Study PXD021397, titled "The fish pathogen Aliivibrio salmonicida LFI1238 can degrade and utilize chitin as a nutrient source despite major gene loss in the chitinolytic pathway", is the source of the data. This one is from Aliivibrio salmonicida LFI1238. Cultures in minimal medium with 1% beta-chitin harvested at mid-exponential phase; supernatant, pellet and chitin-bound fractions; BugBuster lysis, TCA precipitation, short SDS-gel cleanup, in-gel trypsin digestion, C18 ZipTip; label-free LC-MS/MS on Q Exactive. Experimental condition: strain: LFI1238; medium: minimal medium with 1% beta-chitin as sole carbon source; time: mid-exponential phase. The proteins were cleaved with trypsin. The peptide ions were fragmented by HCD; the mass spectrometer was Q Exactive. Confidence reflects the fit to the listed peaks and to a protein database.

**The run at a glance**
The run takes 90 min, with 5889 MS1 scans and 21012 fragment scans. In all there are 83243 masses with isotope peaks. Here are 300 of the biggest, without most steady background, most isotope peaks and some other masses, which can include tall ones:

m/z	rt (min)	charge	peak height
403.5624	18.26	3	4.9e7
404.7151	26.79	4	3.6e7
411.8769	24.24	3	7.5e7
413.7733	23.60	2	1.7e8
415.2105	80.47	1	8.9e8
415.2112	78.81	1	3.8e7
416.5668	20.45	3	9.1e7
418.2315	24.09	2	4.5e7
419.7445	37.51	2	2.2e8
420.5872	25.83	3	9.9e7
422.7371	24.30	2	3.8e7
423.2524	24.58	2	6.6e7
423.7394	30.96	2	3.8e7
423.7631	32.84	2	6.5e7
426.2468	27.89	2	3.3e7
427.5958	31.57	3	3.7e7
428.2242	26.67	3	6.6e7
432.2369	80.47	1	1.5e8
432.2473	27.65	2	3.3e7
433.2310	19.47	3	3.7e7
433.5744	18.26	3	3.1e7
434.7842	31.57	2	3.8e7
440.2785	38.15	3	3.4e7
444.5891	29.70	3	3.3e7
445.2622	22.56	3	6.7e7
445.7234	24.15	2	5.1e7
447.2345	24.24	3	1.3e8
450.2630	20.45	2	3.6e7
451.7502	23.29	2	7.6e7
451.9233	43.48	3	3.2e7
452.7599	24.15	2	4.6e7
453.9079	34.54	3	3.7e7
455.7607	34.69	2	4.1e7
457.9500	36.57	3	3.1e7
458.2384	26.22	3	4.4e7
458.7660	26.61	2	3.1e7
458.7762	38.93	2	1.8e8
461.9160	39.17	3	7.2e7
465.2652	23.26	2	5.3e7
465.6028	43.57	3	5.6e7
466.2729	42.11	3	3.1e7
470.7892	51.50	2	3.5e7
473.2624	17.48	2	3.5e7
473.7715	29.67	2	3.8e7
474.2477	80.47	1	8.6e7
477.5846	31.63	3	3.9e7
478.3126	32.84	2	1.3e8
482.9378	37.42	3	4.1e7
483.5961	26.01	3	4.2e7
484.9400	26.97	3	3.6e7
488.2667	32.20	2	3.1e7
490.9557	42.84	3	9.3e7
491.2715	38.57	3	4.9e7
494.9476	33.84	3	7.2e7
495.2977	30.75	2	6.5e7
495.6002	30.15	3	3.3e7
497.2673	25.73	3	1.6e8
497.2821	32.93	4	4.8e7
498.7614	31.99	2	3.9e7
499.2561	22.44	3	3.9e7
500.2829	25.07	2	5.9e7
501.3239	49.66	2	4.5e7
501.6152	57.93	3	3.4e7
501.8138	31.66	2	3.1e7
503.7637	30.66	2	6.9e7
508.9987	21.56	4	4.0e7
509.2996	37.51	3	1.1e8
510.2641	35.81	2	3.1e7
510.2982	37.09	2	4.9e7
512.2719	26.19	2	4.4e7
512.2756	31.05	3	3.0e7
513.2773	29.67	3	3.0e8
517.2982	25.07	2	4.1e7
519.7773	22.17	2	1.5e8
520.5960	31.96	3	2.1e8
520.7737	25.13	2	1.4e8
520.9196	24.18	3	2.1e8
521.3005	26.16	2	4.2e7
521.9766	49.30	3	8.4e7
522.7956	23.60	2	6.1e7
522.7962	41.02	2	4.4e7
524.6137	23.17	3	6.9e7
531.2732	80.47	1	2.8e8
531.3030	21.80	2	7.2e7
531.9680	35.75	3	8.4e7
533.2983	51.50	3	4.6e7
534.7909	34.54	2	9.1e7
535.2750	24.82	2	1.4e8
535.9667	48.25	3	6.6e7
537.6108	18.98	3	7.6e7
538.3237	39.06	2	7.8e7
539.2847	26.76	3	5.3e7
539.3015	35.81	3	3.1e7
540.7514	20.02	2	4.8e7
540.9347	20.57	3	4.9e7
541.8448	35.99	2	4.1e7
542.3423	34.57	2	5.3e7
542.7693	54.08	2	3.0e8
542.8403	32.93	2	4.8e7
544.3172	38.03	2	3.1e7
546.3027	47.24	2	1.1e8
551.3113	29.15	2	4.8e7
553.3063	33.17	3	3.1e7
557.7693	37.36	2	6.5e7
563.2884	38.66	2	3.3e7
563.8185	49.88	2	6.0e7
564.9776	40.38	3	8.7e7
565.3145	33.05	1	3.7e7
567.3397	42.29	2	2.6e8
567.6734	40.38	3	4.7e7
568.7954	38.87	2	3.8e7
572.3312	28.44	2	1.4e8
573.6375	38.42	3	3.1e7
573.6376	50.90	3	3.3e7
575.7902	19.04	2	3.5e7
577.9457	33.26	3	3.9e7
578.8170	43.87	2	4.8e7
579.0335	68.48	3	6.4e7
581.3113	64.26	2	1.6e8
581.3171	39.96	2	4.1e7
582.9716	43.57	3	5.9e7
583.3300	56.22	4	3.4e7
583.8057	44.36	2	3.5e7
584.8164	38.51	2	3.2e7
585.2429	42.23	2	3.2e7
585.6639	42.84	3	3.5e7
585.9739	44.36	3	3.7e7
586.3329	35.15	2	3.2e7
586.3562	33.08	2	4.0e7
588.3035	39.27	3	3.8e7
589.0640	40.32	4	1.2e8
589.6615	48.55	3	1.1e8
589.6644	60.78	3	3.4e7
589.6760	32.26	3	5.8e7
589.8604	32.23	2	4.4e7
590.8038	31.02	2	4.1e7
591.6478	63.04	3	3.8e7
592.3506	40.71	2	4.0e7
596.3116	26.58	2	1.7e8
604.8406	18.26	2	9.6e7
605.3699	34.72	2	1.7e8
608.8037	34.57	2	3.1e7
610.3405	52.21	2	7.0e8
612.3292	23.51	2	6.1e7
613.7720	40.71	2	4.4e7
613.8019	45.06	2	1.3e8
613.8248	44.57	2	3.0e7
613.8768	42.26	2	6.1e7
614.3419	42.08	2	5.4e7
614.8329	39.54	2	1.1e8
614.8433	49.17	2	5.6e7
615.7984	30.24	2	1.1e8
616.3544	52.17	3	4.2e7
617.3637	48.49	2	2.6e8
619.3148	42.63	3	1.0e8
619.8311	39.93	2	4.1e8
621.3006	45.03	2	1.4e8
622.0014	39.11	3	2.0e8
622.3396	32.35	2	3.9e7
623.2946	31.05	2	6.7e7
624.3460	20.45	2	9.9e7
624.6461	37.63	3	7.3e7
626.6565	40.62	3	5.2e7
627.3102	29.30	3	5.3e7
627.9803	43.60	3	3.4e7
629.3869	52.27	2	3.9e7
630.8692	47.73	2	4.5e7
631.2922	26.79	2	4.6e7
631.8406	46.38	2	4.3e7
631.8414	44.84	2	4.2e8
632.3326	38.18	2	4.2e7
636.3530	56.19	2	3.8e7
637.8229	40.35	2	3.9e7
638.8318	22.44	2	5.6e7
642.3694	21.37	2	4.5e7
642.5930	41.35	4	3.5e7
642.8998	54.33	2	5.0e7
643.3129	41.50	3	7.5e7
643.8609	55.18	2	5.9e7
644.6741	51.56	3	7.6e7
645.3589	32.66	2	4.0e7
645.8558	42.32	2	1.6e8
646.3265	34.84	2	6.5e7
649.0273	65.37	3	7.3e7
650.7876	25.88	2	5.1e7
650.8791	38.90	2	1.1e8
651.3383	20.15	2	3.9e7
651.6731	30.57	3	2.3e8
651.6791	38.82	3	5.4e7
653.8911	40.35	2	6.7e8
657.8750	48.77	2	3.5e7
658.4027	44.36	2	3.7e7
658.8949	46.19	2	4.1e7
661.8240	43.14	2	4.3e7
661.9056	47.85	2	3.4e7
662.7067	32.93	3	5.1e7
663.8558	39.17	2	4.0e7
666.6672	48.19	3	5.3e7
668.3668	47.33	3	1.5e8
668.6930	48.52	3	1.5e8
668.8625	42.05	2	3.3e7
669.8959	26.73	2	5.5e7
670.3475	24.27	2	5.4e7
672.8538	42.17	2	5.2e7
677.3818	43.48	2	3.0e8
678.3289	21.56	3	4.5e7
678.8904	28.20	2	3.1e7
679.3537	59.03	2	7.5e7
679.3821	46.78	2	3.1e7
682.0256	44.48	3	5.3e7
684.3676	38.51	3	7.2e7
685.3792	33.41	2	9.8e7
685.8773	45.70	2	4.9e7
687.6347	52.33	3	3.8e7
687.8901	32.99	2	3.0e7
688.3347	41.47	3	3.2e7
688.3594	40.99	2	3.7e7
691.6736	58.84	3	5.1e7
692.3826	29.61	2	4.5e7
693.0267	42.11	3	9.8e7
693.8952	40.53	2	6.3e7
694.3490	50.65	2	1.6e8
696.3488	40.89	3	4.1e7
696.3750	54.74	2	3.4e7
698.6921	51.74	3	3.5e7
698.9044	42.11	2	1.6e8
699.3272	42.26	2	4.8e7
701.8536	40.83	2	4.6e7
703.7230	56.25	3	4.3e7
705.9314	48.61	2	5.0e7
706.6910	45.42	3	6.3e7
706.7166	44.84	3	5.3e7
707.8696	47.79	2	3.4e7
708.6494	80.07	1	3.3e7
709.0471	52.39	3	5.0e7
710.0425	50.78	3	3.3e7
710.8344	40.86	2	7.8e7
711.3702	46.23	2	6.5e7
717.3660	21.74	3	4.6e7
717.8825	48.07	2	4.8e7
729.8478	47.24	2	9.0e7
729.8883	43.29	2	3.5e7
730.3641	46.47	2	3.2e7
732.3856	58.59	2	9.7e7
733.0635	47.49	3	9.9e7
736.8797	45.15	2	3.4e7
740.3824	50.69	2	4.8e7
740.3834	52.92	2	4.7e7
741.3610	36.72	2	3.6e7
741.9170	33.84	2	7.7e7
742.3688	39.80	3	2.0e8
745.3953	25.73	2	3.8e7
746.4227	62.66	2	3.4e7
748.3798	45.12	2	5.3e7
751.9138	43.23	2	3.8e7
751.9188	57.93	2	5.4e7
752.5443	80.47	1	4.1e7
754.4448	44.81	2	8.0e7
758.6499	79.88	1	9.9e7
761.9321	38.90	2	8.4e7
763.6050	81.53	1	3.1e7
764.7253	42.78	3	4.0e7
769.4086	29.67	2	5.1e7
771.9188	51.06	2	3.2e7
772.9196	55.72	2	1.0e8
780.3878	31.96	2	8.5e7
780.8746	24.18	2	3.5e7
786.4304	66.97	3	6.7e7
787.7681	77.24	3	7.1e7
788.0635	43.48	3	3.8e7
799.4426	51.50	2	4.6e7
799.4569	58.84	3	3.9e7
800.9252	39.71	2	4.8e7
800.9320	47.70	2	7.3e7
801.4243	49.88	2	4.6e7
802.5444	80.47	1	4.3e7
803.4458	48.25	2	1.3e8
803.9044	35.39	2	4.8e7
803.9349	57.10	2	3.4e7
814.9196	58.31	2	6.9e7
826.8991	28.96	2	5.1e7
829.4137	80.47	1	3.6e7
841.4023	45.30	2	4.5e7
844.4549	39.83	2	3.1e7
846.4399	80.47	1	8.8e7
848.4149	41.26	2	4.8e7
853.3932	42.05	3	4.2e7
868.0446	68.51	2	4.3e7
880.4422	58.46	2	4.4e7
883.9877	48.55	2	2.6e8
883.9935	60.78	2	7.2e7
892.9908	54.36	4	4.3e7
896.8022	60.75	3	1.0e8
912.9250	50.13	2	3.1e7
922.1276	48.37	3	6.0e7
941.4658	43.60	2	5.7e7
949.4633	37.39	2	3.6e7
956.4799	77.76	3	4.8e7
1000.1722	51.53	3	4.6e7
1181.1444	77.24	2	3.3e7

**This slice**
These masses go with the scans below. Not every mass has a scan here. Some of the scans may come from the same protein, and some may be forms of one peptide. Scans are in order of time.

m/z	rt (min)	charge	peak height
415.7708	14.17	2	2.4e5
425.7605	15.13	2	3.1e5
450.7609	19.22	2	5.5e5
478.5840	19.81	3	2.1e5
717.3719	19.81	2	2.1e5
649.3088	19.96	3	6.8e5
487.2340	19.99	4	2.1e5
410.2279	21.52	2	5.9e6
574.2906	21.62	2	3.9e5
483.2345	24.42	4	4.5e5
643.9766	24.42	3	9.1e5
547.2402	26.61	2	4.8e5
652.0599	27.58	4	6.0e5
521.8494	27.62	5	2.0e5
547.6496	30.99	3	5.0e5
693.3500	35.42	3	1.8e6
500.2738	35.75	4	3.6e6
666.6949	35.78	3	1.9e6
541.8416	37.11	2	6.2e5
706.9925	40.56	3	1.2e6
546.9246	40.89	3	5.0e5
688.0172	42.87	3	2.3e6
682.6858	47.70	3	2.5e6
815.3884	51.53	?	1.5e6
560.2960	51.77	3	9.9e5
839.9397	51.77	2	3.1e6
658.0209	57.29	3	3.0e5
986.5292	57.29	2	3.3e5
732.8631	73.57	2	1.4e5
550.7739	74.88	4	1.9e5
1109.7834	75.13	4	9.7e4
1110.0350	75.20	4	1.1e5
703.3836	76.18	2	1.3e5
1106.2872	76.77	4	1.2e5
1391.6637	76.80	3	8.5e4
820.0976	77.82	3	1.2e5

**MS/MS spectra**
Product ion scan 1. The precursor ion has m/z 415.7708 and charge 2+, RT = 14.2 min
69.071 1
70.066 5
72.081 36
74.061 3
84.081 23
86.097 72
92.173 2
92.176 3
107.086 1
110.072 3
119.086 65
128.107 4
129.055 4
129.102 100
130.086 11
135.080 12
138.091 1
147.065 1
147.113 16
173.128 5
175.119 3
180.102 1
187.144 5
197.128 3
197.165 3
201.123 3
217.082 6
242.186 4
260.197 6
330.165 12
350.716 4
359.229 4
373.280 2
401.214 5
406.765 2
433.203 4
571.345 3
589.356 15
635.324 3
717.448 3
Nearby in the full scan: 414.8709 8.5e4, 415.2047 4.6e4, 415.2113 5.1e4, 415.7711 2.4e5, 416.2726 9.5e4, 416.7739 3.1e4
Annotated peaks: 129.102 y1-H2O+ | 86.097 imm L/I | 84.081 imm K-NH3 | 147.113 y1+ | 589.356 y5+ | 330.165 internal SEL | 130.086 y1-NH3+ | 260.197 y2+ | 242.186 b2+ | 359.229 y6++ | 350.716 y6-NH3++ | 717.448 y6+ | 571.345 b5+ | 373.280 y3+ | 406.765 prec-H2O++
Ranking: {"LKSELIK": 0.75, "something else": 0.25}

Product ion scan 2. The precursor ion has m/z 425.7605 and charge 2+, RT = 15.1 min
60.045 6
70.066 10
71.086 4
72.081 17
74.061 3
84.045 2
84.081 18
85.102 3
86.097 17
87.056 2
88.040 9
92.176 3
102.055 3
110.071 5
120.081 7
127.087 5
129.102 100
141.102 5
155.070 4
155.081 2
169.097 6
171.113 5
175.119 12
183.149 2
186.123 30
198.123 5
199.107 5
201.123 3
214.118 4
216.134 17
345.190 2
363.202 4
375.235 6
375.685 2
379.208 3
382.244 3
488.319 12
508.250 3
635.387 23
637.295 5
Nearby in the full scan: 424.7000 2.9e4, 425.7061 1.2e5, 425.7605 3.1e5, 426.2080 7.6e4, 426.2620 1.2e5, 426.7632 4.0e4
Annotated peaks: 635.387 y5+ | 84.081 imm K-NH3 | 72.081 imm V | 216.134 b2+ | 86.097 imm L/I | 488.319 y4+ | 175.119 y1+ | 120.081 imm F | 60.045 a1+ | 375.235 y3+ | 198.123 b2-H2O+ | 199.107 b2-NH3+ | 363.202 b3+ | 74.061 imm T | 382.244 y6++ | 345.190 b3-H2O+
Ranking: {"SKFITVR": 0.99}
Protein: Adenosylmethionine-8-amino-7-oxononanoate aminotransferase (bioA, B6ESC8)

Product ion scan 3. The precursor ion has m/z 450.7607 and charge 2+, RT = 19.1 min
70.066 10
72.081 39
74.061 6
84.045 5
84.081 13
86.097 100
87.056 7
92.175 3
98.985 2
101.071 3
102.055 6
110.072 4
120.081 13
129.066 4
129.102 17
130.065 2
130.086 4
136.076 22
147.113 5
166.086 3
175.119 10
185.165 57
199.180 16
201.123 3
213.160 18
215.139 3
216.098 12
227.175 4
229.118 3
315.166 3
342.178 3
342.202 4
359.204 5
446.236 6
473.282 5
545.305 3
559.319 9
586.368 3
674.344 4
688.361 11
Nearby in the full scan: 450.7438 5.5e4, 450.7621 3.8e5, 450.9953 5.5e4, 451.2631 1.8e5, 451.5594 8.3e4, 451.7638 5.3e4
Annotated peaks: 86.097 imm L/I | 185.165 a2+ | 72.081 imm V | 213.160 b2+ | 688.361 y6+ | 175.119 y1+ | 70.066 imm P | 559.319 y5+ | 446.236 y4+ | 102.055 imm E | 84.045 imm E-H2O | 359.204 y3+ | 342.202 b3+ | 201.123 internal LS | 229.118 internal VE | 342.178 y3-NH3+
Ranking: {"LVELSPSR": 0.99}
Protein: Adenosylmethionine-8-amino-7-oxononanoate aminotransferase (bioA, B6ESC8)

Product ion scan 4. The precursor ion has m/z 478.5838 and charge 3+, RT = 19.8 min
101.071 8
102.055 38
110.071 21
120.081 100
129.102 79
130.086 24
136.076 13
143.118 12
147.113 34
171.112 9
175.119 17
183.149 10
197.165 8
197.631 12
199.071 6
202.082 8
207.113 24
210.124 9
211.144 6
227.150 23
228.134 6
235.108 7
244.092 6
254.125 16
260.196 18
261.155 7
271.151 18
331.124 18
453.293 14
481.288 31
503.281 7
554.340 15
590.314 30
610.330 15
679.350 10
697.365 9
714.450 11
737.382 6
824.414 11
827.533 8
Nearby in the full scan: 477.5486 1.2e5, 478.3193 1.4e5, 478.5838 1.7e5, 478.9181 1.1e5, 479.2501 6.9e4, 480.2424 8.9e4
Annotated peaks: 120.081 imm F | 129.102 y1-H2O+ | 102.055 imm E | 147.113 y1+ | 481.288 b4+ | 590.314 y5+ | 130.086 y1-NH3+ | 207.113 internal SF-CO | 271.151 b2+ | 331.124 internal SNE | 260.196 y2+ | 254.125 b2-NH3+ | 610.330 b5+ | 453.293 a4+ | 824.414 y7+ | 679.350 b6-H2O+ | 183.149 internal PI-CO | 697.365 b6+ | 202.082 internal SN | 503.281 y4+ | 235.108 internal SF | 737.382 y6+ | 244.092 internal NE | 211.144 internal PI
Ranking: {"NRPIESFSNEIK": 0.99}
Protein: Transcriptional regulator, response regulator (VSAL_II0723, B6ERZ3)

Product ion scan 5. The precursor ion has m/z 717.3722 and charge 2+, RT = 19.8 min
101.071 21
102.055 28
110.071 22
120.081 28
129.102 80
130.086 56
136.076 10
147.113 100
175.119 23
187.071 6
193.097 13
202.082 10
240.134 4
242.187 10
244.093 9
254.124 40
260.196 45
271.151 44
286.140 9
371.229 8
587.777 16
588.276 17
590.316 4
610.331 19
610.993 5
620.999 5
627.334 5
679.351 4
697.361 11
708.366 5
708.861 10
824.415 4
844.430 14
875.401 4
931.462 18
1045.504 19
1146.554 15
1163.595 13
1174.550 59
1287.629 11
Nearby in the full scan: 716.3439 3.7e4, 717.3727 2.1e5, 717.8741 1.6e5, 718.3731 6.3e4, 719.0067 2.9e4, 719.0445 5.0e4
Same neutral mass as scan 4, at another charge and at about the same time. Recurring here: scan 4's b2+, b5+, b6+, y1+, y2+, y5+ and y7+.
Annotated peaks: 147.113 y1+ | 129.102 y1-H2O+ | 1174.550 b10+ | 130.086 y1-NH3+ | 260.196 y2+ | 271.151 b2+ | 254.124 b2-NH3+ | 120.081 imm F | 102.055 imm E | 610.331 b5+ | 1045.504 b9+ | 931.462 b8+ | 588.276 b10++ iso1 | 587.777 b10++ | 1146.554 a10+ | 844.430 b7+ | 1163.595 y10+ | 697.361 b6+ | 1287.629 b11+ | 242.187 y2-H2O+ | 708.861 prec-NH3++ | 202.082 internal SN | 244.093 internal NE | 371.229 y3-H2O+ | 708.366 prec-H2O++ | 590.316 y5+ | 679.351 b6-H2O+ | 824.415 y7+
Ranking: {"NRPIESFSNEIK": 0.99}
Protein: Transcriptional regulator, response regulator (VSAL_II0723, B6ERZ3)

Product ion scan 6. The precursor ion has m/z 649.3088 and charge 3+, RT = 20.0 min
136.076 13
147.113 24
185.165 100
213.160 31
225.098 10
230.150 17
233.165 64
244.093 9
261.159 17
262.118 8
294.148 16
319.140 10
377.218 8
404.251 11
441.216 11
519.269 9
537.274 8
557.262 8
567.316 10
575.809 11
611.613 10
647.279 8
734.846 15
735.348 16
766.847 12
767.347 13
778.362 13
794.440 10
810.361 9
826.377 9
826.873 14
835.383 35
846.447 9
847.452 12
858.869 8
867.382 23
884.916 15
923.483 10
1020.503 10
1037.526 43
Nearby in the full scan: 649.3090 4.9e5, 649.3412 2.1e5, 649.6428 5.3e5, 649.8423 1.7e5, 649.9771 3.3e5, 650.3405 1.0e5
Annotated peaks: 185.165 a2+ | 835.383 y13-CH4SO++ | 213.160 b2+ | 147.113 y1+ | 867.382 y13++ | 230.150 y2-CH4SO+ | 294.148 y2+ | 735.348 y11-CH4SO++ iso1 | 734.846 y11-CH4SO++ | 136.076 imm Y | 778.362 y12-CH4SO++ | 767.347 y11++ iso1 | 766.847 y11++ | 441.216 y3+ | 225.098 internal SH | 611.613 y14+++ | 810.361 y12++ | 377.218 y3-CH4SO+ | 858.869 y13-NH3++
Ranking: {"IVNSHEEERFTYFM[Oxidation]K": 0.90}
Protein: DUF2750 domain-containing protein (VSAL_I1354, B6EKF5)
Apparently also in the isolation window: FLNENLYKEK, charge 2, m/z 649.34; its peaks: 261.159 b2+ | 404.251 y3+ | 567.316 y4+ | 794.440 y6+ | 923.483 y7+ | 1037.526 y8+

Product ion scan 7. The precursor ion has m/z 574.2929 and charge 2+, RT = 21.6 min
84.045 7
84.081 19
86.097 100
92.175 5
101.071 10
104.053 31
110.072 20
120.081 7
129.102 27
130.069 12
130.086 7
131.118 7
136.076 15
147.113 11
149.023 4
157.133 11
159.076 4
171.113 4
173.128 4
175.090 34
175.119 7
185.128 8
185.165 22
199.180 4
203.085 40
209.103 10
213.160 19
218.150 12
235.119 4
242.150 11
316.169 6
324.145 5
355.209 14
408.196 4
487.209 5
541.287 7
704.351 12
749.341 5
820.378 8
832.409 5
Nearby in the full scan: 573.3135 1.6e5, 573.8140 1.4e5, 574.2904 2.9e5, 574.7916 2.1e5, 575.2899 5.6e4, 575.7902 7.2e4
Annotated peaks: 86.097 imm L/I | 203.085 b2+ | 175.090 a2+ | 104.053 imm M | 129.102 y1-H2O+ | 110.072 imm H | 84.081 imm K-NH3 | 136.076 imm Y | 355.209 y3+ | 218.150 y2+ | 704.351 y5+ | 147.113 y1+ | 157.133 internal AL-CO | 242.150 internal LQ | 209.103 internal HA | 101.071 imm Q | 185.128 internal AL | 541.287 y4+ | 130.086 y1-NH3+ | 84.045 imm Q-NH3 | 316.169 b3+ | 487.209 internal YWH | 324.145 internal WH | 832.409 y6+ | 408.196 y6-NH3++
Ranking: {"MALQYWHAK": 0.90}
Protein: Adenosylmethionine-8-amino-7-oxononanoate aminotransferase (bioA, B6ESC8)

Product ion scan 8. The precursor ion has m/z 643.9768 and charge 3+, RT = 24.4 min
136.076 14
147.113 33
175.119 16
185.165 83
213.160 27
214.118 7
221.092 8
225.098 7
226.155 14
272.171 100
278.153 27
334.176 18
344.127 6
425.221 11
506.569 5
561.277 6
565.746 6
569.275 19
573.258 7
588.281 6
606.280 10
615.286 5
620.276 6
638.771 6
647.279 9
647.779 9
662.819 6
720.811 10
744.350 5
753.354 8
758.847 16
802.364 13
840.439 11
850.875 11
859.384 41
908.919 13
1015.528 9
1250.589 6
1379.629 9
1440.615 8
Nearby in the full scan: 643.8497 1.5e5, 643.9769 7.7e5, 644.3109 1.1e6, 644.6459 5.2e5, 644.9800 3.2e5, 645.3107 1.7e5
Relative to scan 6, the neutral mass is about 16.00 Da lighter. The peaks in common include scan 6's b2+ and y1+. Shifted by that mass, divided by the ion's charge: that scan's y2+ to 278.153, y3+ to 425.221, y11++ to 758.847, y12++ to 802.364, y13++ to 859.384.
Annotated peaks: 185.165 a2+ | 859.384 y13++ | 147.113 y1+ | 213.160 b2+ | 278.153 y2+ | 758.847 y11++ | 136.076 imm Y | 802.364 y12++ | 908.919 y14++ | 850.875 y13-NH3++ | 425.221 y3+ | 606.280 y14+++ | 1379.629 y10+ | 753.354 b12++ | 225.098 internal SH | 573.258 y13+++ | 214.118 internal VN | 1250.589 y9+ | 588.281 y4+ | 561.277 y8++ | 662.819 b11-H2O++ | 744.350 b12-H2O++
Ranking: {"IVNSHEEERFTYFMK": 0.99}
Protein: DUF2750 domain-containing protein (VSAL_I1354, B6EKF5)

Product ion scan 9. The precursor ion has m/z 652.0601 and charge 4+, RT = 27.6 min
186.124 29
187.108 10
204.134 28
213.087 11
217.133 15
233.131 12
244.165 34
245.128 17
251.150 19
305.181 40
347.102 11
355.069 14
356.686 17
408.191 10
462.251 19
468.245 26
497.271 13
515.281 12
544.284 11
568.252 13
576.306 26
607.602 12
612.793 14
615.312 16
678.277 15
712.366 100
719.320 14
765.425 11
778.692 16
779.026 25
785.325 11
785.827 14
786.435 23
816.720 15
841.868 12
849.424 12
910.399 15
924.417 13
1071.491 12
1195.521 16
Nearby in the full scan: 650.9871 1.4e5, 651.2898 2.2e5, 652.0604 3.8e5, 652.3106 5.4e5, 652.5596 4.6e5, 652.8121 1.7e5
Annotated peaks: 712.366 y6+ | 305.181 y3+ | 244.165 a3+ | 186.124 y2-H2O+ | 204.134 y2+ | 576.306 b11++ | 468.245 y4+ | 779.026 y20+++ iso1 | 786.435 b8+ | 462.251 b9++ | 251.150 internal IH | 245.128 internal PF | 356.686 y6++ | 778.692 y20+++ | 1195.521 y10+ | 615.312 y5+ | 217.133 internal PF-CO | 678.277 y11++ | 910.399 y15++ | 785.827 y13++ iso1 | 841.868 y14++ | 849.424 y7+ | 347.102 internal C[Carbamidomethyl]GE | 785.325 y13++ | 187.108 y2-NH3+ | 408.191 internal PFY
Ranking: {"SALGKDTIHLDVC[Carbamidomethyl]GEC[Carbamidomethyl]HPFYTGK": 0.99}
Protein: Large ribosomal subunit protein bL31 (rpmE, B6EMM4)

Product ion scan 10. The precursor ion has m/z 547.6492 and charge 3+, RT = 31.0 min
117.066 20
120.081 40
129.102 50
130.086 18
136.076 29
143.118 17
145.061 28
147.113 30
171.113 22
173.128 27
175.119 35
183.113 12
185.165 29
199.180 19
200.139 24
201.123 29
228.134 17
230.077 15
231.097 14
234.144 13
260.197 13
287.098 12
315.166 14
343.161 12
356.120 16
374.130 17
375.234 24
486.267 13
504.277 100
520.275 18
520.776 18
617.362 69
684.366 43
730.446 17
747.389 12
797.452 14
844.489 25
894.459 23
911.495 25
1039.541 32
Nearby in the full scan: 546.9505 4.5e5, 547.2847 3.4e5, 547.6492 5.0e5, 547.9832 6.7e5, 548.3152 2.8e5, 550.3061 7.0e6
Annotated peaks: 504.277 y4+ | 617.362 y5+ | 684.366 b7+ | 175.119 y1+ | 911.495 b9+ | 844.489 y7+ | 375.234 y3+ | 730.446 y6+ | 797.452 b8+ | 486.267 y4-H2O+
Ranking: {"KLEQGGAINLIETVR": 0.99}
Protein: Transcriptional regulator, response regulator (VSAL_II0723, B6ERZ3)

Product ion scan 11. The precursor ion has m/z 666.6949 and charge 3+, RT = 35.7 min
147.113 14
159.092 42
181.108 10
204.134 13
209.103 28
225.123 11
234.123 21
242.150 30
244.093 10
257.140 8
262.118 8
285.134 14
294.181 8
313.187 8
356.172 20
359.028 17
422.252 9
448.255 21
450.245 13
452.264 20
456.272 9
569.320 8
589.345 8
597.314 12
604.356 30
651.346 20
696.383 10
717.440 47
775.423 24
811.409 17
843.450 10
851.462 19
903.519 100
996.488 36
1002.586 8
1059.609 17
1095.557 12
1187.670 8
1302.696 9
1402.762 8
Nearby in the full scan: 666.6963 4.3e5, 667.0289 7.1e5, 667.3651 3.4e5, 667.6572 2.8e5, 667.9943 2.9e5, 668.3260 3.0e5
Annotated peaks: 903.519 y7+ | 717.440 y6+ | 159.092 imm W | 996.488 b9+ | 242.150 b2+ | 604.356 y5+ | 209.103 internal AH | 448.255 y4+ | 452.264 y7++ | 356.172 internal AHF | 811.409 b7+ | 1059.609 y9+ | 285.134 internal HF | 147.113 y1+ | 204.134 y2+ | 450.245 b4+ | 597.314 b5+ | 1095.557 b10+ | 225.123 b2-NH3+ | 696.383 b6+ | 181.108 internal AH-CO | 843.450 y14++ | 244.093 internal DQ | 422.252 a4+ | 1302.696 y11+ | 456.272 internal WIR | 1002.586 y8+ | 257.140 internal HF-CO | 1187.670 y10+ | 569.320 a5+ | 313.187 b3+
Ranking: {"IQAHFVDQGVWIRPFGK": 0.99}
Protein: Adenosylmethionine-8-amino-7-oxononanoate aminotransferase (bioA, B6ESC8)

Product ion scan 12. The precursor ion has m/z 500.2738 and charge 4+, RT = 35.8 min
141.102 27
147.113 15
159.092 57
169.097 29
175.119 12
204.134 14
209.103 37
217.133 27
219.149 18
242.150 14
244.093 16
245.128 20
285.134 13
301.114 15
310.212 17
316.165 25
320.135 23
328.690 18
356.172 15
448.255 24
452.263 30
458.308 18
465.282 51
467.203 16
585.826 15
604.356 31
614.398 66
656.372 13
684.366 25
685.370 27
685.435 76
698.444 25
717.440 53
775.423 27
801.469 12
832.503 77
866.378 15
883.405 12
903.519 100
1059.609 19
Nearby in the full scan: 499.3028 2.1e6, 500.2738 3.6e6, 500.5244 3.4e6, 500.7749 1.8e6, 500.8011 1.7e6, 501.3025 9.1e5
Same neutral mass as scan 11, in a different charge state and at about the same time. Shared peaks include scan 11's y1+, y2+, y4+, y5+, y6+, y7+, y7++ and y9+.
Annotated peaks: 903.519 y7+ | 159.092 imm W | 717.440 y6+ | 604.356 y5+ | 452.263 y7++ | 448.255 y4+ | 1059.609 y9+ | 301.114 internal DQG | 585.826 y10-NH3++ | 147.113 y1+ | 356.172 internal AHF | 204.134 y2+ | 242.150 b2+
Ranking: {"IQAHFVDQGVWIRPFGK": 0.99}
Protein: Adenosylmethionine-8-amino-7-oxononanoate aminotransferase (bioA, B6ESC8)
Apparently also in the isolation window: APFAGVIGIR, charge 2, m/z 500.80; its peaks: 169.097 b2+ | 175.119 y1+ | 316.165 b3+ | 458.308 y4+ | 614.398 y6+ | 656.372 b7+ | 685.435 y7+ | 832.503 y8+

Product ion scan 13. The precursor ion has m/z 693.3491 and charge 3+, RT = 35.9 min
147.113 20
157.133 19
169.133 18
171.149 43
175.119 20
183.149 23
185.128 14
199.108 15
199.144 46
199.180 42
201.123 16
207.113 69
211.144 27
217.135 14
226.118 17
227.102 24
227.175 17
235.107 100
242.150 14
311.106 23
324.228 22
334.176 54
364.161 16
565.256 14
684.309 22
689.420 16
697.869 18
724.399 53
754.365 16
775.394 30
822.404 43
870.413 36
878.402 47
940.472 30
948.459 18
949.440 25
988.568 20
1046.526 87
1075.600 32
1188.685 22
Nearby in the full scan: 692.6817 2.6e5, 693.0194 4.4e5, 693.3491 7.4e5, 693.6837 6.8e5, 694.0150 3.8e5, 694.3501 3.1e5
Annotated peaks: 724.399 y6+ | 199.180 a2+ | 940.472 y8+ | 684.309 b5+ | 147.113 y1+ | 697.869 y12++ | 227.175 b2+ | 364.161 internal PEH
Ranking: {"LIYM[Oxidation]M[Oxidation]PPFISEPEHITK": 0.90}
Protein: Adenosylmethionine-8-amino-7-oxononanoate aminotransferase (bioA, B6ESC8)
Apparently also in the isolation window: VVLSGEIATAVTVK, charge 2, m/z 693.91; its peaks: 199.144 b2+ | 689.420 y7+ | 988.568 y10+ | 1075.600 y11+ | 1188.685 y12+

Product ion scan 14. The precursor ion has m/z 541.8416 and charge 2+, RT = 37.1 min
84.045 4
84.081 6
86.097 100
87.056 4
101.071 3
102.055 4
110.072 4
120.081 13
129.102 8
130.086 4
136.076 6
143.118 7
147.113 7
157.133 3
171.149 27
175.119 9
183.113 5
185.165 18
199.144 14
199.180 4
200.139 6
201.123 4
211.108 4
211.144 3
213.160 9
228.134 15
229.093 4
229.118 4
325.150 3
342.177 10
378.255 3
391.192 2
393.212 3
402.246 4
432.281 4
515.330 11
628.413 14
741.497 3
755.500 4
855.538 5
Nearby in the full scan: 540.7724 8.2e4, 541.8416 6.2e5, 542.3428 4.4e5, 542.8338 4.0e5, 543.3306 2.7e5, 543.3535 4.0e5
Annotated peaks: 86.097 imm L/I | 228.134 b2+ | 628.413 y5+ | 515.330 y4+ | 342.177 b3+ | 175.119 y1+ | 200.139 a2+ | 855.538 y7+ | 87.056 imm N | 229.093 internal NN | 402.246 y3+ | 211.108 b2-NH3+ | 325.150 b3-NH3+ | 741.497 y6+
Ranking: {"INNLLINLR": 0.90}
Protein: Transcriptional regulator, response regulator (VSAL_II0723, B6ERZ3)

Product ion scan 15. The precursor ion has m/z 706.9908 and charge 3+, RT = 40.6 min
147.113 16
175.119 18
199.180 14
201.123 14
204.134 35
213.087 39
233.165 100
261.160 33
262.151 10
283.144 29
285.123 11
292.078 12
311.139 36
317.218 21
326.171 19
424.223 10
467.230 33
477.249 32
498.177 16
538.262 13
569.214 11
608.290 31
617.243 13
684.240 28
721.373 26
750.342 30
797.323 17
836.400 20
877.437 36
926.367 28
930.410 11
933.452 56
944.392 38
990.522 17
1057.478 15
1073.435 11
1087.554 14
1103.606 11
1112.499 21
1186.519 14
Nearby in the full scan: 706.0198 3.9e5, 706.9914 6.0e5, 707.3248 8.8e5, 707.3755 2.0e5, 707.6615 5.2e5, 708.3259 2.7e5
Annotated peaks: 233.165 a2+ | 933.452 y8+ | 213.087 internal PD | 944.392 b8+ | 204.134 y2+ | 467.230 y8++ | 261.160 b2+ | 477.249 y4+ | 608.290 y5+ | 721.373 y6+ | 317.218 y3+ | 836.400 y7+ | 326.171 internal PDI | 498.177 internal AC[Carbamidomethyl]EH | 147.113 y1+ | 1057.478 b9+ | 1186.519 b10+ | 617.243 internal PDIMC[Carbamidomethyl] | 292.078 internal MC[Carbamidomethyl]
Ranking: {"LFAC[Carbamidomethyl]EHADIEPDIMC[Carbamidomethyl]IGK": 0.99}
Protein: Adenosylmethionine-8-amino-7-oxononanoate aminotransferase (bioA, B6ESC8)

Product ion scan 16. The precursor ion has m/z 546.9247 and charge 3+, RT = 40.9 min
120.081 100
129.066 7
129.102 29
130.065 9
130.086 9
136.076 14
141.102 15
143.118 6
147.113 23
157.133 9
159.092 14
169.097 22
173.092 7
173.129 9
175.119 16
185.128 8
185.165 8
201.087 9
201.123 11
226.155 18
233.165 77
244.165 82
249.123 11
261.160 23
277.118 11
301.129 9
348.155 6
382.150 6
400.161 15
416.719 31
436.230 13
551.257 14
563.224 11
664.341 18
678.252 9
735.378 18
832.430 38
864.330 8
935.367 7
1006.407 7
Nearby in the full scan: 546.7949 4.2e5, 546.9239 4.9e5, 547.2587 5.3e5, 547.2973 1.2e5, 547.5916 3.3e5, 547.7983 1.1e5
Annotated peaks: 120.081 imm F | 244.165 y2+ | 233.165 a2+ | 129.102 y1-H2O+ | 147.113 y1+ | 261.160 b2+ | 226.155 y2-H2O+ | 400.161 internal HFD | 159.092 imm W | 136.076 imm Y | 563.224 internal DYHF | 277.118 internal FE | 249.123 internal FE-CO | 130.086 y1-NH3+ | 201.087 internal EA | 301.129 internal YH | 173.092 internal EA-CO | 348.155 internal FEA
Ranking: {"LFEAAWDYHFDPK": 0.90}
Protein: Transcriptional regulator, response regulator (VSAL_II0723, B6ERZ3)
Apparently also in the isolation window: IFPAIDFNR, charge 2, m/z 546.80; its peaks: 175.119 y1+ | 436.230 y3+ | 551.257 y4+ | 664.341 y5+ | 735.378 y6+ | 832.430 y7+

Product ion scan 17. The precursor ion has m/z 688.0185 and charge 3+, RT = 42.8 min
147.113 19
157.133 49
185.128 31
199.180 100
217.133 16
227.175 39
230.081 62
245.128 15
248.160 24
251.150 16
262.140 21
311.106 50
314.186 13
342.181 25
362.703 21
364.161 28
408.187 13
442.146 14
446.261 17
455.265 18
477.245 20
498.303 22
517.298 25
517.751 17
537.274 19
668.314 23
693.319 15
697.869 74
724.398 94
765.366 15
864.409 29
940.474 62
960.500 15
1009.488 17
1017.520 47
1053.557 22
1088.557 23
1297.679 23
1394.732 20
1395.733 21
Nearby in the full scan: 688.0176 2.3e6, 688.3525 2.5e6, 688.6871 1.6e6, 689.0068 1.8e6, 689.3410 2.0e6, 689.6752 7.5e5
Compared with scan 13, the neutral mass is about 15.99 Da lighter. The peaks in common include scan 13's b2+, y1+, y6+, y8+ and y12++. Shifted by that mass: that scan's b5+ to 668.314.
Annotated peaks: 199.180 a2+ | 724.398 y6+ | 697.869 y12++ | 940.474 y8+ | 311.106 internal YM[Oxidation] | 227.175 b2+ | 364.161 internal PEH | 342.181 internal PPF | 248.160 y2+ | 668.314 b5+ | 1297.679 y11+ | 1053.557 y9+ | 498.303 y4+ | 362.703 y6++ | 1395.733 y12+ iso1 | 477.245 internal PEHI | 1394.732 y12+ | 147.113 y1+ | 537.274 b4+ | 455.265 internal PPFI | 1009.488 b8+ | 251.150 internal HI | 217.133 internal PF-CO | 765.366 b6+ | 245.128 internal PF | 442.146 internal YM[Oxidation]M
Ranking: {"LIYM[Oxidation]MPPFISEPEHITK": 0.90, "LIYMM[Oxidation]PPFISEPEHITK": 0.10}
Protein: Adenosylmethionine-8-amino-7-oxononanoate aminotransferase (bioA, B6ESC8)
Apparently also in the isolation window: AIADSEGFSVAGGGDTLAAIDK, charge 3, m/z 689.01; its peaks: 185.128 b2+ | 262.140 y2+ | 446.261 y4+ | 517.298 y5+ | 960.500 y10+ | 1017.520 y11+ | 1088.557 y12+

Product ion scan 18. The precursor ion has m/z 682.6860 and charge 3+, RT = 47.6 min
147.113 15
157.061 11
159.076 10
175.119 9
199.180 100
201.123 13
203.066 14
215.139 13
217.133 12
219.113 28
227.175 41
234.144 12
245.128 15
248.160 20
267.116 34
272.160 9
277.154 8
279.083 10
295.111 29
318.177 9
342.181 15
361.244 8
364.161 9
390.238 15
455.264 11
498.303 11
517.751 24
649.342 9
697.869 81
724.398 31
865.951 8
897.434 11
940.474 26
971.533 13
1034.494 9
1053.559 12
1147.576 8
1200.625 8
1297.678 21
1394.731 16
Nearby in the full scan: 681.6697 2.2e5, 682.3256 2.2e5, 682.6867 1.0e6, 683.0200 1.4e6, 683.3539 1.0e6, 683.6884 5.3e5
Compared with scan 17, this peptide measures about 16.00 Da lighter. Recurring here: scan 17's y2+, y4+, y6+, y8+, y9+, y11+, y12+ and y12++.
Annotated peaks: 199.180 a2+ | 697.869 y12++ | 227.175 b2+ | 267.116 internal YM-CO | 724.398 y6+ | 295.111 internal YM | 940.474 y8+ | 1297.678 y11+ | 248.160 y2+ | 1394.731 y12+ | 342.181 internal PPF | 147.113 y1+ | 390.238 b3+ | 245.128 internal PF | 215.139 internal IT | 201.123 internal IS | 1053.559 y9+ | 217.133 internal PF-CO | 498.303 y4+ | 455.264 internal PPFI | 364.161 internal PEH | 649.342 y11++ | 1200.625 y10+ | 277.154 internal IY | 361.244 y3+
Ranking: {"LIYMMPPFISEPEHITK": 0.99}
Protein: Adenosylmethionine-8-amino-7-oxononanoate aminotransferase (bioA, B6ESC8)

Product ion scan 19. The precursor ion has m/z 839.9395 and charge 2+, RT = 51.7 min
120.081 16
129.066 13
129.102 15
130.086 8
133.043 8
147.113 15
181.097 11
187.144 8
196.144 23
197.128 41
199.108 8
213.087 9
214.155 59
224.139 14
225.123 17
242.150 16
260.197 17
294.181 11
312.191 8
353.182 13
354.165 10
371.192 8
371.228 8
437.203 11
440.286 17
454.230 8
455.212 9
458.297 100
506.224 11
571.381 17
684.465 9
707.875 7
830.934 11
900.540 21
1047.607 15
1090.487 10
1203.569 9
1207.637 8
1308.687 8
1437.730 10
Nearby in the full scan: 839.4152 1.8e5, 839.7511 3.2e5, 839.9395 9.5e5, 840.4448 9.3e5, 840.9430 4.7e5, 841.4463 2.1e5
Annotated peaks: 458.297 y4+ | 214.155 a2+ | 900.540 y8+ | 571.381 y5+ | 260.197 y2+ | 225.123 b2-NH3+ | 440.286 y4-H2O+ | 242.150 b2+ | 120.081 imm F | 1047.607 y9+ | 129.102 y1-H2O+ | 147.113 y1+ | 224.139 b2-H2O+ | 353.182 b3-H2O+ | 830.934 prec-H2O++ | 181.097 internal PT-H2O | 294.181 internal LPT-H2O | 354.165 b3-NH3+ | 1090.487 b9-H2O+ | 1437.730 y12+ | 1203.569 b10-H2O+ | 455.212 b4-NH3+ | 684.465 y6+ | 454.230 b4-H2O+ | 1207.637 y10+ | 312.191 internal LPT | 1308.687 y11+ | 130.086 y1-NH3+ | 133.043 imm C(cam) | 199.108 internal PT | 371.192 b3+
Ranking: {"QIETC[Carbamidomethyl]FSELLPTLK": 0.99}
Protein: Adenosylmethionine-8-amino-7-oxononanoate aminotransferase (bioA, B6ESC8)

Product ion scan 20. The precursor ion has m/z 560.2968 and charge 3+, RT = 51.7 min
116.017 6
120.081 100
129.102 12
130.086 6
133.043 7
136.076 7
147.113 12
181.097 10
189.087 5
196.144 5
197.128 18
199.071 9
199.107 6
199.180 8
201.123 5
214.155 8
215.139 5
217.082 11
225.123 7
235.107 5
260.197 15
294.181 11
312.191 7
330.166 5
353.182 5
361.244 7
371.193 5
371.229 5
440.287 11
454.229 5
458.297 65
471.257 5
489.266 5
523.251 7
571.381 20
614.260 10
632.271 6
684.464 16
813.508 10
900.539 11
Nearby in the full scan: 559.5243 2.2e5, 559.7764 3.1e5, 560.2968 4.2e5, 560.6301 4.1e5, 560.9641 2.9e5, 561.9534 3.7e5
Same neutral mass as scan 19, in a different charge state and at about the same time. The peaks in common include scan 19's b3+, y1+, y2+, y4+, y5+, y6+ and y8+.
Annotated peaks: 120.081 imm F | 458.297 y4+ | 571.381 y5+ | 197.128 internal TL-H2O | 684.464 y6+ | 260.197 y2+ | 129.102 y1-H2O+ | 147.113 y1+ | 294.181 internal LPT-H2O | 440.287 y4-H2O+ | 217.082 internal SE | 900.539 y8+ | 813.508 y7+ | 181.097 internal PT-H2O | 614.260 b5-H2O+ | 199.071 internal SE-H2O | 214.155 a2+ | 361.244 y3+ | 133.043 imm C(cam) | 225.123 b2-NH3+ | 312.191 internal LPT | 632.271 b5+ | 199.107 internal PT | 130.086 y1-NH3+ | 454.229 b4-H2O+ | 235.107 internal FS | 330.166 internal SEL | 353.182 b3-H2O+ | 189.087 internal SE-CO | 215.139 internal TL | 371.193 b3+
Ranking: {"QIETC[Carbamidomethyl]FSELLPTLK": 0.99}
Protein: Adenosylmethionine-8-amino-7-oxononanoate aminotransferase (bioA, B6ESC8)

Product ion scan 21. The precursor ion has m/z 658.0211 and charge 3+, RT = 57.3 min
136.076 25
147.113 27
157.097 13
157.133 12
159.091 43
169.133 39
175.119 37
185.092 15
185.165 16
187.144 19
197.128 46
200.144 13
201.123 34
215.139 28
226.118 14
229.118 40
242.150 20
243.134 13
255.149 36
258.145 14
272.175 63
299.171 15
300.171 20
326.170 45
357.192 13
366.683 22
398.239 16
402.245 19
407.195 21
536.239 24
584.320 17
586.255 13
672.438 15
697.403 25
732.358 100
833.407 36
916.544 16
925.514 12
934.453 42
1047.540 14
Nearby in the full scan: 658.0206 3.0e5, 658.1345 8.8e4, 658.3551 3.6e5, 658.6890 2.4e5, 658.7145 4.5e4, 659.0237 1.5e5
Annotated peaks: 732.358 y6+ | 272.175 a2+ | 197.128 internal PV | 326.170 internal PVE | 159.091 imm W | 934.453 y8+ | 229.118 internal VE | 169.133 internal PV-CO | 833.407 y7+ | 201.123 internal VE-CO | 215.139 internal LT | 147.113 y1+ | 697.403 b7+ | 536.239 y4+ | 366.683 y6++ | 407.195 y3+ | 300.171 b2+ | 242.150 internal LGA | 187.144 internal LT-CO | 299.171 internal GAIG | 258.145 y2-H2O+ | 1047.540 y9+ | 243.134 internal EL | 586.255 internal PVEME | 157.097 internal GV | 357.192 b3+ | 925.514 b9+
Ranking: {"WLGAIGVVELTTPVEMEK": 0.99}
Protein: Adenosylmethionine-8-amino-7-oxononanoate aminotransferase (bioA, B6ESC8)

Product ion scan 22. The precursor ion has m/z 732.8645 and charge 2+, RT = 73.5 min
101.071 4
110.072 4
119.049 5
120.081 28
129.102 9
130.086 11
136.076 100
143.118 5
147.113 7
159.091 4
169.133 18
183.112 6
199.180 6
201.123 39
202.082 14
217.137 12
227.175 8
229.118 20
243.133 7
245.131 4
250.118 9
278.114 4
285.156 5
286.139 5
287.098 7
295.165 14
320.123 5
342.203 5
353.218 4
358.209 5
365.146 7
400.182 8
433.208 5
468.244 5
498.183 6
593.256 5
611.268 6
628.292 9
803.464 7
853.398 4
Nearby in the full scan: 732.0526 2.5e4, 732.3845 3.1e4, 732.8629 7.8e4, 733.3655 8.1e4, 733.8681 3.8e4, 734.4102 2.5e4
Annotated peaks: 136.076 imm Y | 201.123 a2+ | 229.118 b2+ | 295.165 y2+ | 202.082 internal SN | 628.292 b6+ | 250.118 internal NY-CO | 400.182 internal LDGN | 227.175 internal LI | 287.098 internal DGN | 365.146 internal SNY | 243.133 internal IE | 199.180 internal LI-CO | 498.183 b5-NH3+ | 611.268 b6-NH3+ | 286.139 internal LDG | 285.156 internal GNL | 342.203 internal IEV | 853.398 b8-NH3+ | 278.114 internal NY
Ranking: {"DLDGNLIEVSNYL": 0.90}
Protein: VOC domain-containing protein (VSAL_I1528, B6ELB0)

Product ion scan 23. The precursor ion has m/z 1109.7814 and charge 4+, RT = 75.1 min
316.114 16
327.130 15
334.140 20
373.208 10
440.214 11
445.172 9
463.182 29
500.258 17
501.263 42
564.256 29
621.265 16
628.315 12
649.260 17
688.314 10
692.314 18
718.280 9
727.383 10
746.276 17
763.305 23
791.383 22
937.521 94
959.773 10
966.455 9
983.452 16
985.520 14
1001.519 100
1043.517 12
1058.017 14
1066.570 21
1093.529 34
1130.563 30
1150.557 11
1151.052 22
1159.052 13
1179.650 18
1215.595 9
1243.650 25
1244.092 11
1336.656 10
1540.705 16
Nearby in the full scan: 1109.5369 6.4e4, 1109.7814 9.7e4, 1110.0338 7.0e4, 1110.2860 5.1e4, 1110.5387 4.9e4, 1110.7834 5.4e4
Annotated peaks: 1001.519 y10+ | 937.521 y10-CH4SO+ | 501.263 y10++ | 1130.563 y11+ | 564.256 y6+ | 463.182 b4+ | 1243.650 y12+ | 763.305 b6+ | 791.383 y8+ | 1066.570 y11-CH4SO+ | 334.140 b3+ | 692.314 y7+ | 1179.650 y12-CH4SO+ | 500.258 y6-CH4SO+ | 746.276 b6-NH3+ | 649.260 b5+ | 621.265 a5+ | 316.114 internal GEE | 1540.705 b27++ | 327.130 internal NPN[Deamidated] | 628.315 y7-CH4SO+ | 727.383 y8-CH4SO+ | 1336.656 y25-H2O++ | 445.172 b4-H2O+
Ranking: {"FGEEWNPN[Deamidated]DIISLETMLAEHHNDIAAMILEPIVQGAGGM[Oxidation]R": 0.35, "FGEEWNPNDIISLETMLAEHHN[Deamidated]DIAAMILEPIVQGAGGM[Oxidation]R": 0.30, "FGEEWNPNDIISLETMLAEHHNDIAAMILEPIVQGAGGM[Oxidation]R with an M+1 precursor": 0.10, "something else": 0.25}
Protein: Adenosylmethionine-8-amino-7-oxononanoate aminotransferase (bioA, B6ESC8), if the peptide is right

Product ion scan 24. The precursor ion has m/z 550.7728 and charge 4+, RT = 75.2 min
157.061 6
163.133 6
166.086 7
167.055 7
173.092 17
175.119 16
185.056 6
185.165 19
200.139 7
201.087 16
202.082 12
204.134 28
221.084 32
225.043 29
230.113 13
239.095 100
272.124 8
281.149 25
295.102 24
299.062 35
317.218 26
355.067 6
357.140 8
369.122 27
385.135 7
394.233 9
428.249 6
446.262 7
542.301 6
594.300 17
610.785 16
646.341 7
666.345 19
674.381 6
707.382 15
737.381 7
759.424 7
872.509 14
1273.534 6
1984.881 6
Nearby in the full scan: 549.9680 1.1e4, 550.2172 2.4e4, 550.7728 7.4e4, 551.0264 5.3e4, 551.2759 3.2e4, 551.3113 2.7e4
Annotated peaks: -
Ranking: not identified

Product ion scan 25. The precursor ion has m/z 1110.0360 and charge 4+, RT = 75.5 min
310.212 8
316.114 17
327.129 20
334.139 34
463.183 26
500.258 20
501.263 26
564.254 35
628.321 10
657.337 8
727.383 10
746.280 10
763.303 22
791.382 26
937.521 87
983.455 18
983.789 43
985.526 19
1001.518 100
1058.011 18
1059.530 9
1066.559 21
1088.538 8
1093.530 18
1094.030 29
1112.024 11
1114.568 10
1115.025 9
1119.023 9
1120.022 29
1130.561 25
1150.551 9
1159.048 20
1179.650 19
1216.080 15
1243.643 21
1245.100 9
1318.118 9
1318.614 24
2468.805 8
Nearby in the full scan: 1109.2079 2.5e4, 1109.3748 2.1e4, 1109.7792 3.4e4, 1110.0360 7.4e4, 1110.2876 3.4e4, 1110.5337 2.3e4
Annotated peaks: 1001.518 y10+ | 937.521 y10-CH4SO+ | 983.789 b26+++ iso1 | 564.254 y6+ | 334.139 b3+ | 791.382 y8+ | 463.183 b4+ | 501.263 y10++ | 1130.561 y11+ | 763.303 b6+ | 1066.559 y11-CH4SO+ | 1243.643 y12+ | 500.258 y6-CH4SO+ | 327.129 internal PND | 1179.650 y12-CH4SO+ | 1093.530 prec-CH4SO++++ | 983.455 b26+++ | 316.114 internal GEE | 746.280 b6-NH3+ | 727.383 y8-CH4SO+ | 310.212 internal PIV
Ranking: {"FGEEWNPNDIISLETMLAEHHNDIAAMILEPIVQGAGGM[Oxidation]R with an M+2 precursor": 0.55, "something else": 0.45}
Protein: Adenosylmethionine-8-amino-7-oxononanoate aminotransferase (bioA, B6ESC8), if the peptide is right

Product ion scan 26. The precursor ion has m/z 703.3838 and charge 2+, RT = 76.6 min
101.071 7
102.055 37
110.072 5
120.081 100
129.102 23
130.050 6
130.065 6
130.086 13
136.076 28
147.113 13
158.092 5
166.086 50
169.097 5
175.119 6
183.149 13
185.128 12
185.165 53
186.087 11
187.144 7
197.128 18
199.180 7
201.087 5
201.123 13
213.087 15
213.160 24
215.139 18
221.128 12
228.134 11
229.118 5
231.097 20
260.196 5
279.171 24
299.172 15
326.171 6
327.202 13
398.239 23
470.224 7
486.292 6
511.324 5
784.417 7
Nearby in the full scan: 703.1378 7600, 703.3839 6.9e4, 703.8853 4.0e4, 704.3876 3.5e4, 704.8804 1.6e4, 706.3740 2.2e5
Annotated peaks: 120.081 imm F | 185.165 a2+ | 166.086 y1+ | 102.055 imm E | 279.171 y2+ | 213.160 b2+ | 398.239 b4+ | 231.097 internal TE | 215.139 internal LT | 197.128 internal LT-H2O | 213.087 internal TE-H2O | 299.172 internal NAI | 201.123 internal ID-CO | 327.202 b3+ | 185.128 internal AI | 186.087 internal NA | 187.144 internal LT-CO | 784.417 b8+ | 511.324 b5+ | 229.118 internal ID | 158.092 internal NA-CO
Ranking: {"LVNAIDSALTELF": 0.99}
Protein: Adenosylmethionine-8-amino-7-oxononanoate aminotransferase (bioA, B6ESC8)

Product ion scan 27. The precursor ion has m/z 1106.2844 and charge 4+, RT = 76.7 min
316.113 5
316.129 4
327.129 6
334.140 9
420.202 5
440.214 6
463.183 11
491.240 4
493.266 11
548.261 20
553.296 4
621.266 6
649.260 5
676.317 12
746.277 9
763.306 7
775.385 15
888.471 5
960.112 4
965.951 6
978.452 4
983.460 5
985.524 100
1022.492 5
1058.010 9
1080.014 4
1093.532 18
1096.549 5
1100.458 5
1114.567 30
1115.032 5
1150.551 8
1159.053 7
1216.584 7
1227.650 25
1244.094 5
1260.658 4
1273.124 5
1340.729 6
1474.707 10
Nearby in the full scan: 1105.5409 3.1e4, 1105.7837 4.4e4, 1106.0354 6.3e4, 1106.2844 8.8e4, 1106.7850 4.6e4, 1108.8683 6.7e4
Annotated peaks: 985.524 y10+ | 1114.567 y11+ | 1227.650 y12+ | 548.261 y6+ | 775.385 y8+ | 676.317 y7+ | 493.266 y10++ | 463.183 b4+ | 334.140 b3+ | 746.277 b6-NH3+ | 763.306 b6+ | 327.129 internal NPN[Deamidated] | 621.266 a5+ | 1340.729 y13+ | 1096.549 y11-H2O+ | 649.260 b5+ | 1022.492 y37++++ | 420.202 y4+ | 316.113 internal GEE | 888.471 y9+ | 960.112 b25+++ | 316.129 b3-H2O+ | 491.240 y5+
Ranking: {"FGEEWNPN[Deamidated]DIISLETMLAEHHNDIAAMILEPIVQGAGGMR with an M+2 precursor": 0.35, "FGEEWNPNDIISLETMLAEHHN[Deamidated]DIAAMILEPIVQGAGGMR with an M+2 precursor": 0.30, "FGEEWNPNDIISLETMLAEHHNDIAAMILEPIVQGAGGMR with an M+3 precursor": 0.15, "something else": 0.20}
Protein: Adenosylmethionine-8-amino-7-oxononanoate aminotransferase (bioA, B6ESC8)

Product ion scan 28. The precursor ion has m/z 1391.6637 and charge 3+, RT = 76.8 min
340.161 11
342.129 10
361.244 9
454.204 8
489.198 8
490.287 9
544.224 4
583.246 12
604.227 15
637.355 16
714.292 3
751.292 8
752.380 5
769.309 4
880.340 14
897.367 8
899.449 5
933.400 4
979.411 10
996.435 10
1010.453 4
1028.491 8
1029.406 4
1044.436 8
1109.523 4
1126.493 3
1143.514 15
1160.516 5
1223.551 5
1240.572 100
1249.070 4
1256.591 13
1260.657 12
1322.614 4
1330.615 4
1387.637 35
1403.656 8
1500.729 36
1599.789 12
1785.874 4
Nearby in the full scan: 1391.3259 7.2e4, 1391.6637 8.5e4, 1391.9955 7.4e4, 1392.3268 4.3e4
Annotated peaks: 1240.572 y10+ | 1500.729 y12+ | 1387.637 y11+ | 637.355 y5+ | 604.227 internal PDEFD | 1143.514 y9+ | 1599.789 y13+ | 340.161 internal PNQ | 342.129 internal PDE | 361.244 y3+ | 490.287 y4+ | 489.198 internal FPDE | 1028.491 y8+ | 751.292 internal PDEFDF | 752.380 y6+ | 1223.551 y10-NH3+ | 1160.516 b10+ | 899.449 y7+ | 1322.614 y22++ | 1029.406 b9-H2O+ | 1249.070 y21++ | 1330.615 b12+ | 1126.493 y9-NH3+
Ranking: {"WTTGLEDDELAVVVFPNQN[Deamidated]EEGQVLFPDEFDFELTK with an M+1 precursor": 0.25, "WTTGLEDDELAVVVFPN[Deamidated]QNEEGQVLFPDEFDFELTK with an M+1 precursor": 0.25, "WTTGLEDDELAVVVFPNQNEEGQ[Deamidated]VLFPDEFDFELTK with an M+1 precursor": 0.20, "WTTGLEDDELAVVVFPNQNEEGQVLFPDEFDFELTK with an M+2 precursor": 0.10, "something else": 0.20}
Protein: DUF2750 domain-containing protein (VSAL_I1354, B6EKF5)

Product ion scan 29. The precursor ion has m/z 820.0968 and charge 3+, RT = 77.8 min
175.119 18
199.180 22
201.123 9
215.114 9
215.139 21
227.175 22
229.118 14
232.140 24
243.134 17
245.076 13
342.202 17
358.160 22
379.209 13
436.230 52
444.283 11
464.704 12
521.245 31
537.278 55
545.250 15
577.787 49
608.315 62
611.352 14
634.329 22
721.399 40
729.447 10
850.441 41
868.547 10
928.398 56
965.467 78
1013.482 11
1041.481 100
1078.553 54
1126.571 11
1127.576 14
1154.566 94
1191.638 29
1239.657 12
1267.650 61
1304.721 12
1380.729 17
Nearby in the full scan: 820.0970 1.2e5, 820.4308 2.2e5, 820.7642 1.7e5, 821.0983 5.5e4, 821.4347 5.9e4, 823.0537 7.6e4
Annotated peaks: 1041.481 b8+ | 1154.566 b9+ | 965.467 y9+ | 608.315 y6+ | 1267.650 b10+ | 928.398 b7+ | 537.278 y5+ | 1078.553 y10+ | 436.230 y4+ | 577.787 b9++ | 850.441 y8+ | 721.399 y7+ | 521.245 b8++ | 1191.638 y11+ | 232.140 y2+ | 634.329 b10++ | 199.180 internal LL-CO | 227.175 internal LL | 358.160 internal LDE | 215.139 internal EI-CO | 175.119 y1+ | 342.202 internal ILD | 1380.729 b11+ | 243.134 internal EI | 545.250 b4+ | 1127.576 a9+ iso1 | 229.118 internal LD | 245.076 internal DE | 379.209 y3+ | 464.704 b7++ | 1239.657 a10+ | 1304.721 y12+ | 1013.482 a8+ | 1126.571 a9+ | 215.114 y2-NH3+ | 201.123 internal LD-CO
Ranking: {"RLC[Carbamidomethyl]DYYGLLLILDEIATGFGR": 0.99}
Protein: Adenosylmethionine-8-amino-7-oxononanoate aminotransferase (bioA, B6ESC8)

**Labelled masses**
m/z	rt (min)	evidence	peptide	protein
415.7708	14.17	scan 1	LKSELIK (uncertain)	-
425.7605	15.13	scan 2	SKFITVR	bioA
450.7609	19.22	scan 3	LVELSPSR	bioA
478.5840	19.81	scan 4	NRPIESFSNEIK	Transcriptional regulator, response regulator (B6ERZ3)
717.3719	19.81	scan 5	NRPIESFSNEIK	Transcriptional regulator, response regulator (B6ERZ3)
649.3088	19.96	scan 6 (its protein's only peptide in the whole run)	IVNSHEEERFTYFM[Oxidation]K	DUF2750 domain-containing protein (B6EKF5) (rests on one peptide)
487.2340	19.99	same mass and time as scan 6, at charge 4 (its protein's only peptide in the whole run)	IVNSHEEERFTYFM[Oxidation]K	DUF2750 domain-containing protein (B6EKF5) (rests on one peptide)
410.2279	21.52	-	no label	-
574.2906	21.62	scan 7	MALQYWHAK	bioA
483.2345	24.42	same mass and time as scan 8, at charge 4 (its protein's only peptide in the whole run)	IVNSHEEERFTYFMK	DUF2750 domain-containing protein (B6EKF5) (rests on one peptide)
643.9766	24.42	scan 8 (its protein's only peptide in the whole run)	IVNSHEEERFTYFMK	DUF2750 domain-containing protein (B6EKF5) (rests on one peptide)
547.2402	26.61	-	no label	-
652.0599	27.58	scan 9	SALGKDTIHLDVC[Carbamidomethyl]GEC[Carbamidomethyl]HPFYTGK	rpmE
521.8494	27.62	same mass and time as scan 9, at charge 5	SALGKDTIHLDVC[Carbamidomethyl]GEC[Carbamidomethyl]HPFYTGK	rpmE
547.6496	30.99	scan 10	KLEQGGAINLIETVR	Transcriptional regulator, response regulator (B6ERZ3)
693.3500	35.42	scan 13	LIYM[Oxidation]M[Oxidation]PPFISEPEHITK	bioA
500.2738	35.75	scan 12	IQAHFVDQGVWIRPFGK	bioA
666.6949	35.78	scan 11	IQAHFVDQGVWIRPFGK	bioA
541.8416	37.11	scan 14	INNLLINLR	Transcriptional regulator, response regulator (B6ERZ3)
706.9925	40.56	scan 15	LFAC[Carbamidomethyl]EHADIEPDIMC[Carbamidomethyl]IGK	bioA
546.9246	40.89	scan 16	LFEAAWDYHFDPK	Transcriptional regulator, response regulator (B6ERZ3)
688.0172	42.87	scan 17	LIYM[Oxidation]MPPFISEPEHITK (site uncertain)	bioA
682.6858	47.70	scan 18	LIYMMPPFISEPEHITK	bioA
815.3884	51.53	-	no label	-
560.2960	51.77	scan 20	QIETC[Carbamidomethyl]FSELLPTLK	bioA
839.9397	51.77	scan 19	QIETC[Carbamidomethyl]FSELLPTLK	bioA
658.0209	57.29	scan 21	WLGAIGVVELTTPVEMEK	bioA
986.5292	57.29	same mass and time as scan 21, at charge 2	WLGAIGVVELTTPVEMEK	bioA
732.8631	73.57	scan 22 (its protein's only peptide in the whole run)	DLDGNLIEVSNYL	VOC domain-containing protein (B6ELB0) (rests on one peptide)
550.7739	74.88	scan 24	no label	-
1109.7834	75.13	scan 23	FGEEWNPN[Deamidated]DIISLETMLAEHHNDIAAMILEPIVQGAGGM[Oxidation]R (only a guess)	bioA, if the peptide is right
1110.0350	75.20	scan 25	FGEEWNPNDIISLETMLAEHHNDIAAMILEPIVQGAGGM[Oxidation]R with an M+2 precursor (uncertain)	bioA, if the peptide is right
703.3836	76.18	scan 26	LVNAIDSALTELF	bioA
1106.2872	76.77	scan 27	FGEEWNPN[Deamidated]DIISLETMLAEHHNDIAAMILEPIVQGAGGMR with an M+2 precursor (uncertain)	bioA
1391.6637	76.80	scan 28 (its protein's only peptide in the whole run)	WTTGLEDDELAVVVFPNQN[Deamidated]EEGQVLFPDEFDFELTK with an M+1 precursor (uncertain)	DUF2750 domain-containing protein (B6EKF5) (rests on one peptide)
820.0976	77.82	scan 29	RLC[Carbamidomethyl]DYYGLLLILDEIATGFGR	bioA

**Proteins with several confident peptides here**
- Scans 2, 3, 7, 11, 12, 13, 15, 17, 18, 19, 20, 21, 26, 27 and 29: 11 peptides of Adenosylmethionine-8-amino-7-oxononanoate aminotransferase (bioA, B6ESC8). These scans cover residues 96-103, 123-131, 136-142, 183-222, 234-254, 258-275, 339-352 and 362-426 of its 426 residues. Scans 23 and 25 may belong here too.
- Scans 4, 5, 10, 14 and 16: 4 peptides of Transcriptional regulator, response regulator (VSAL_II0723, B6ERZ3). These scans cover residues 119-139, 176-188 and 202-216 of its 225 residues.
- Scans 6, 8 and 28: 2 peptides of DUF2750 domain-containing protein (VSAL_I1354, B6EKF5). These scans cover residues 12-26 and 88-123 of its 128 residues.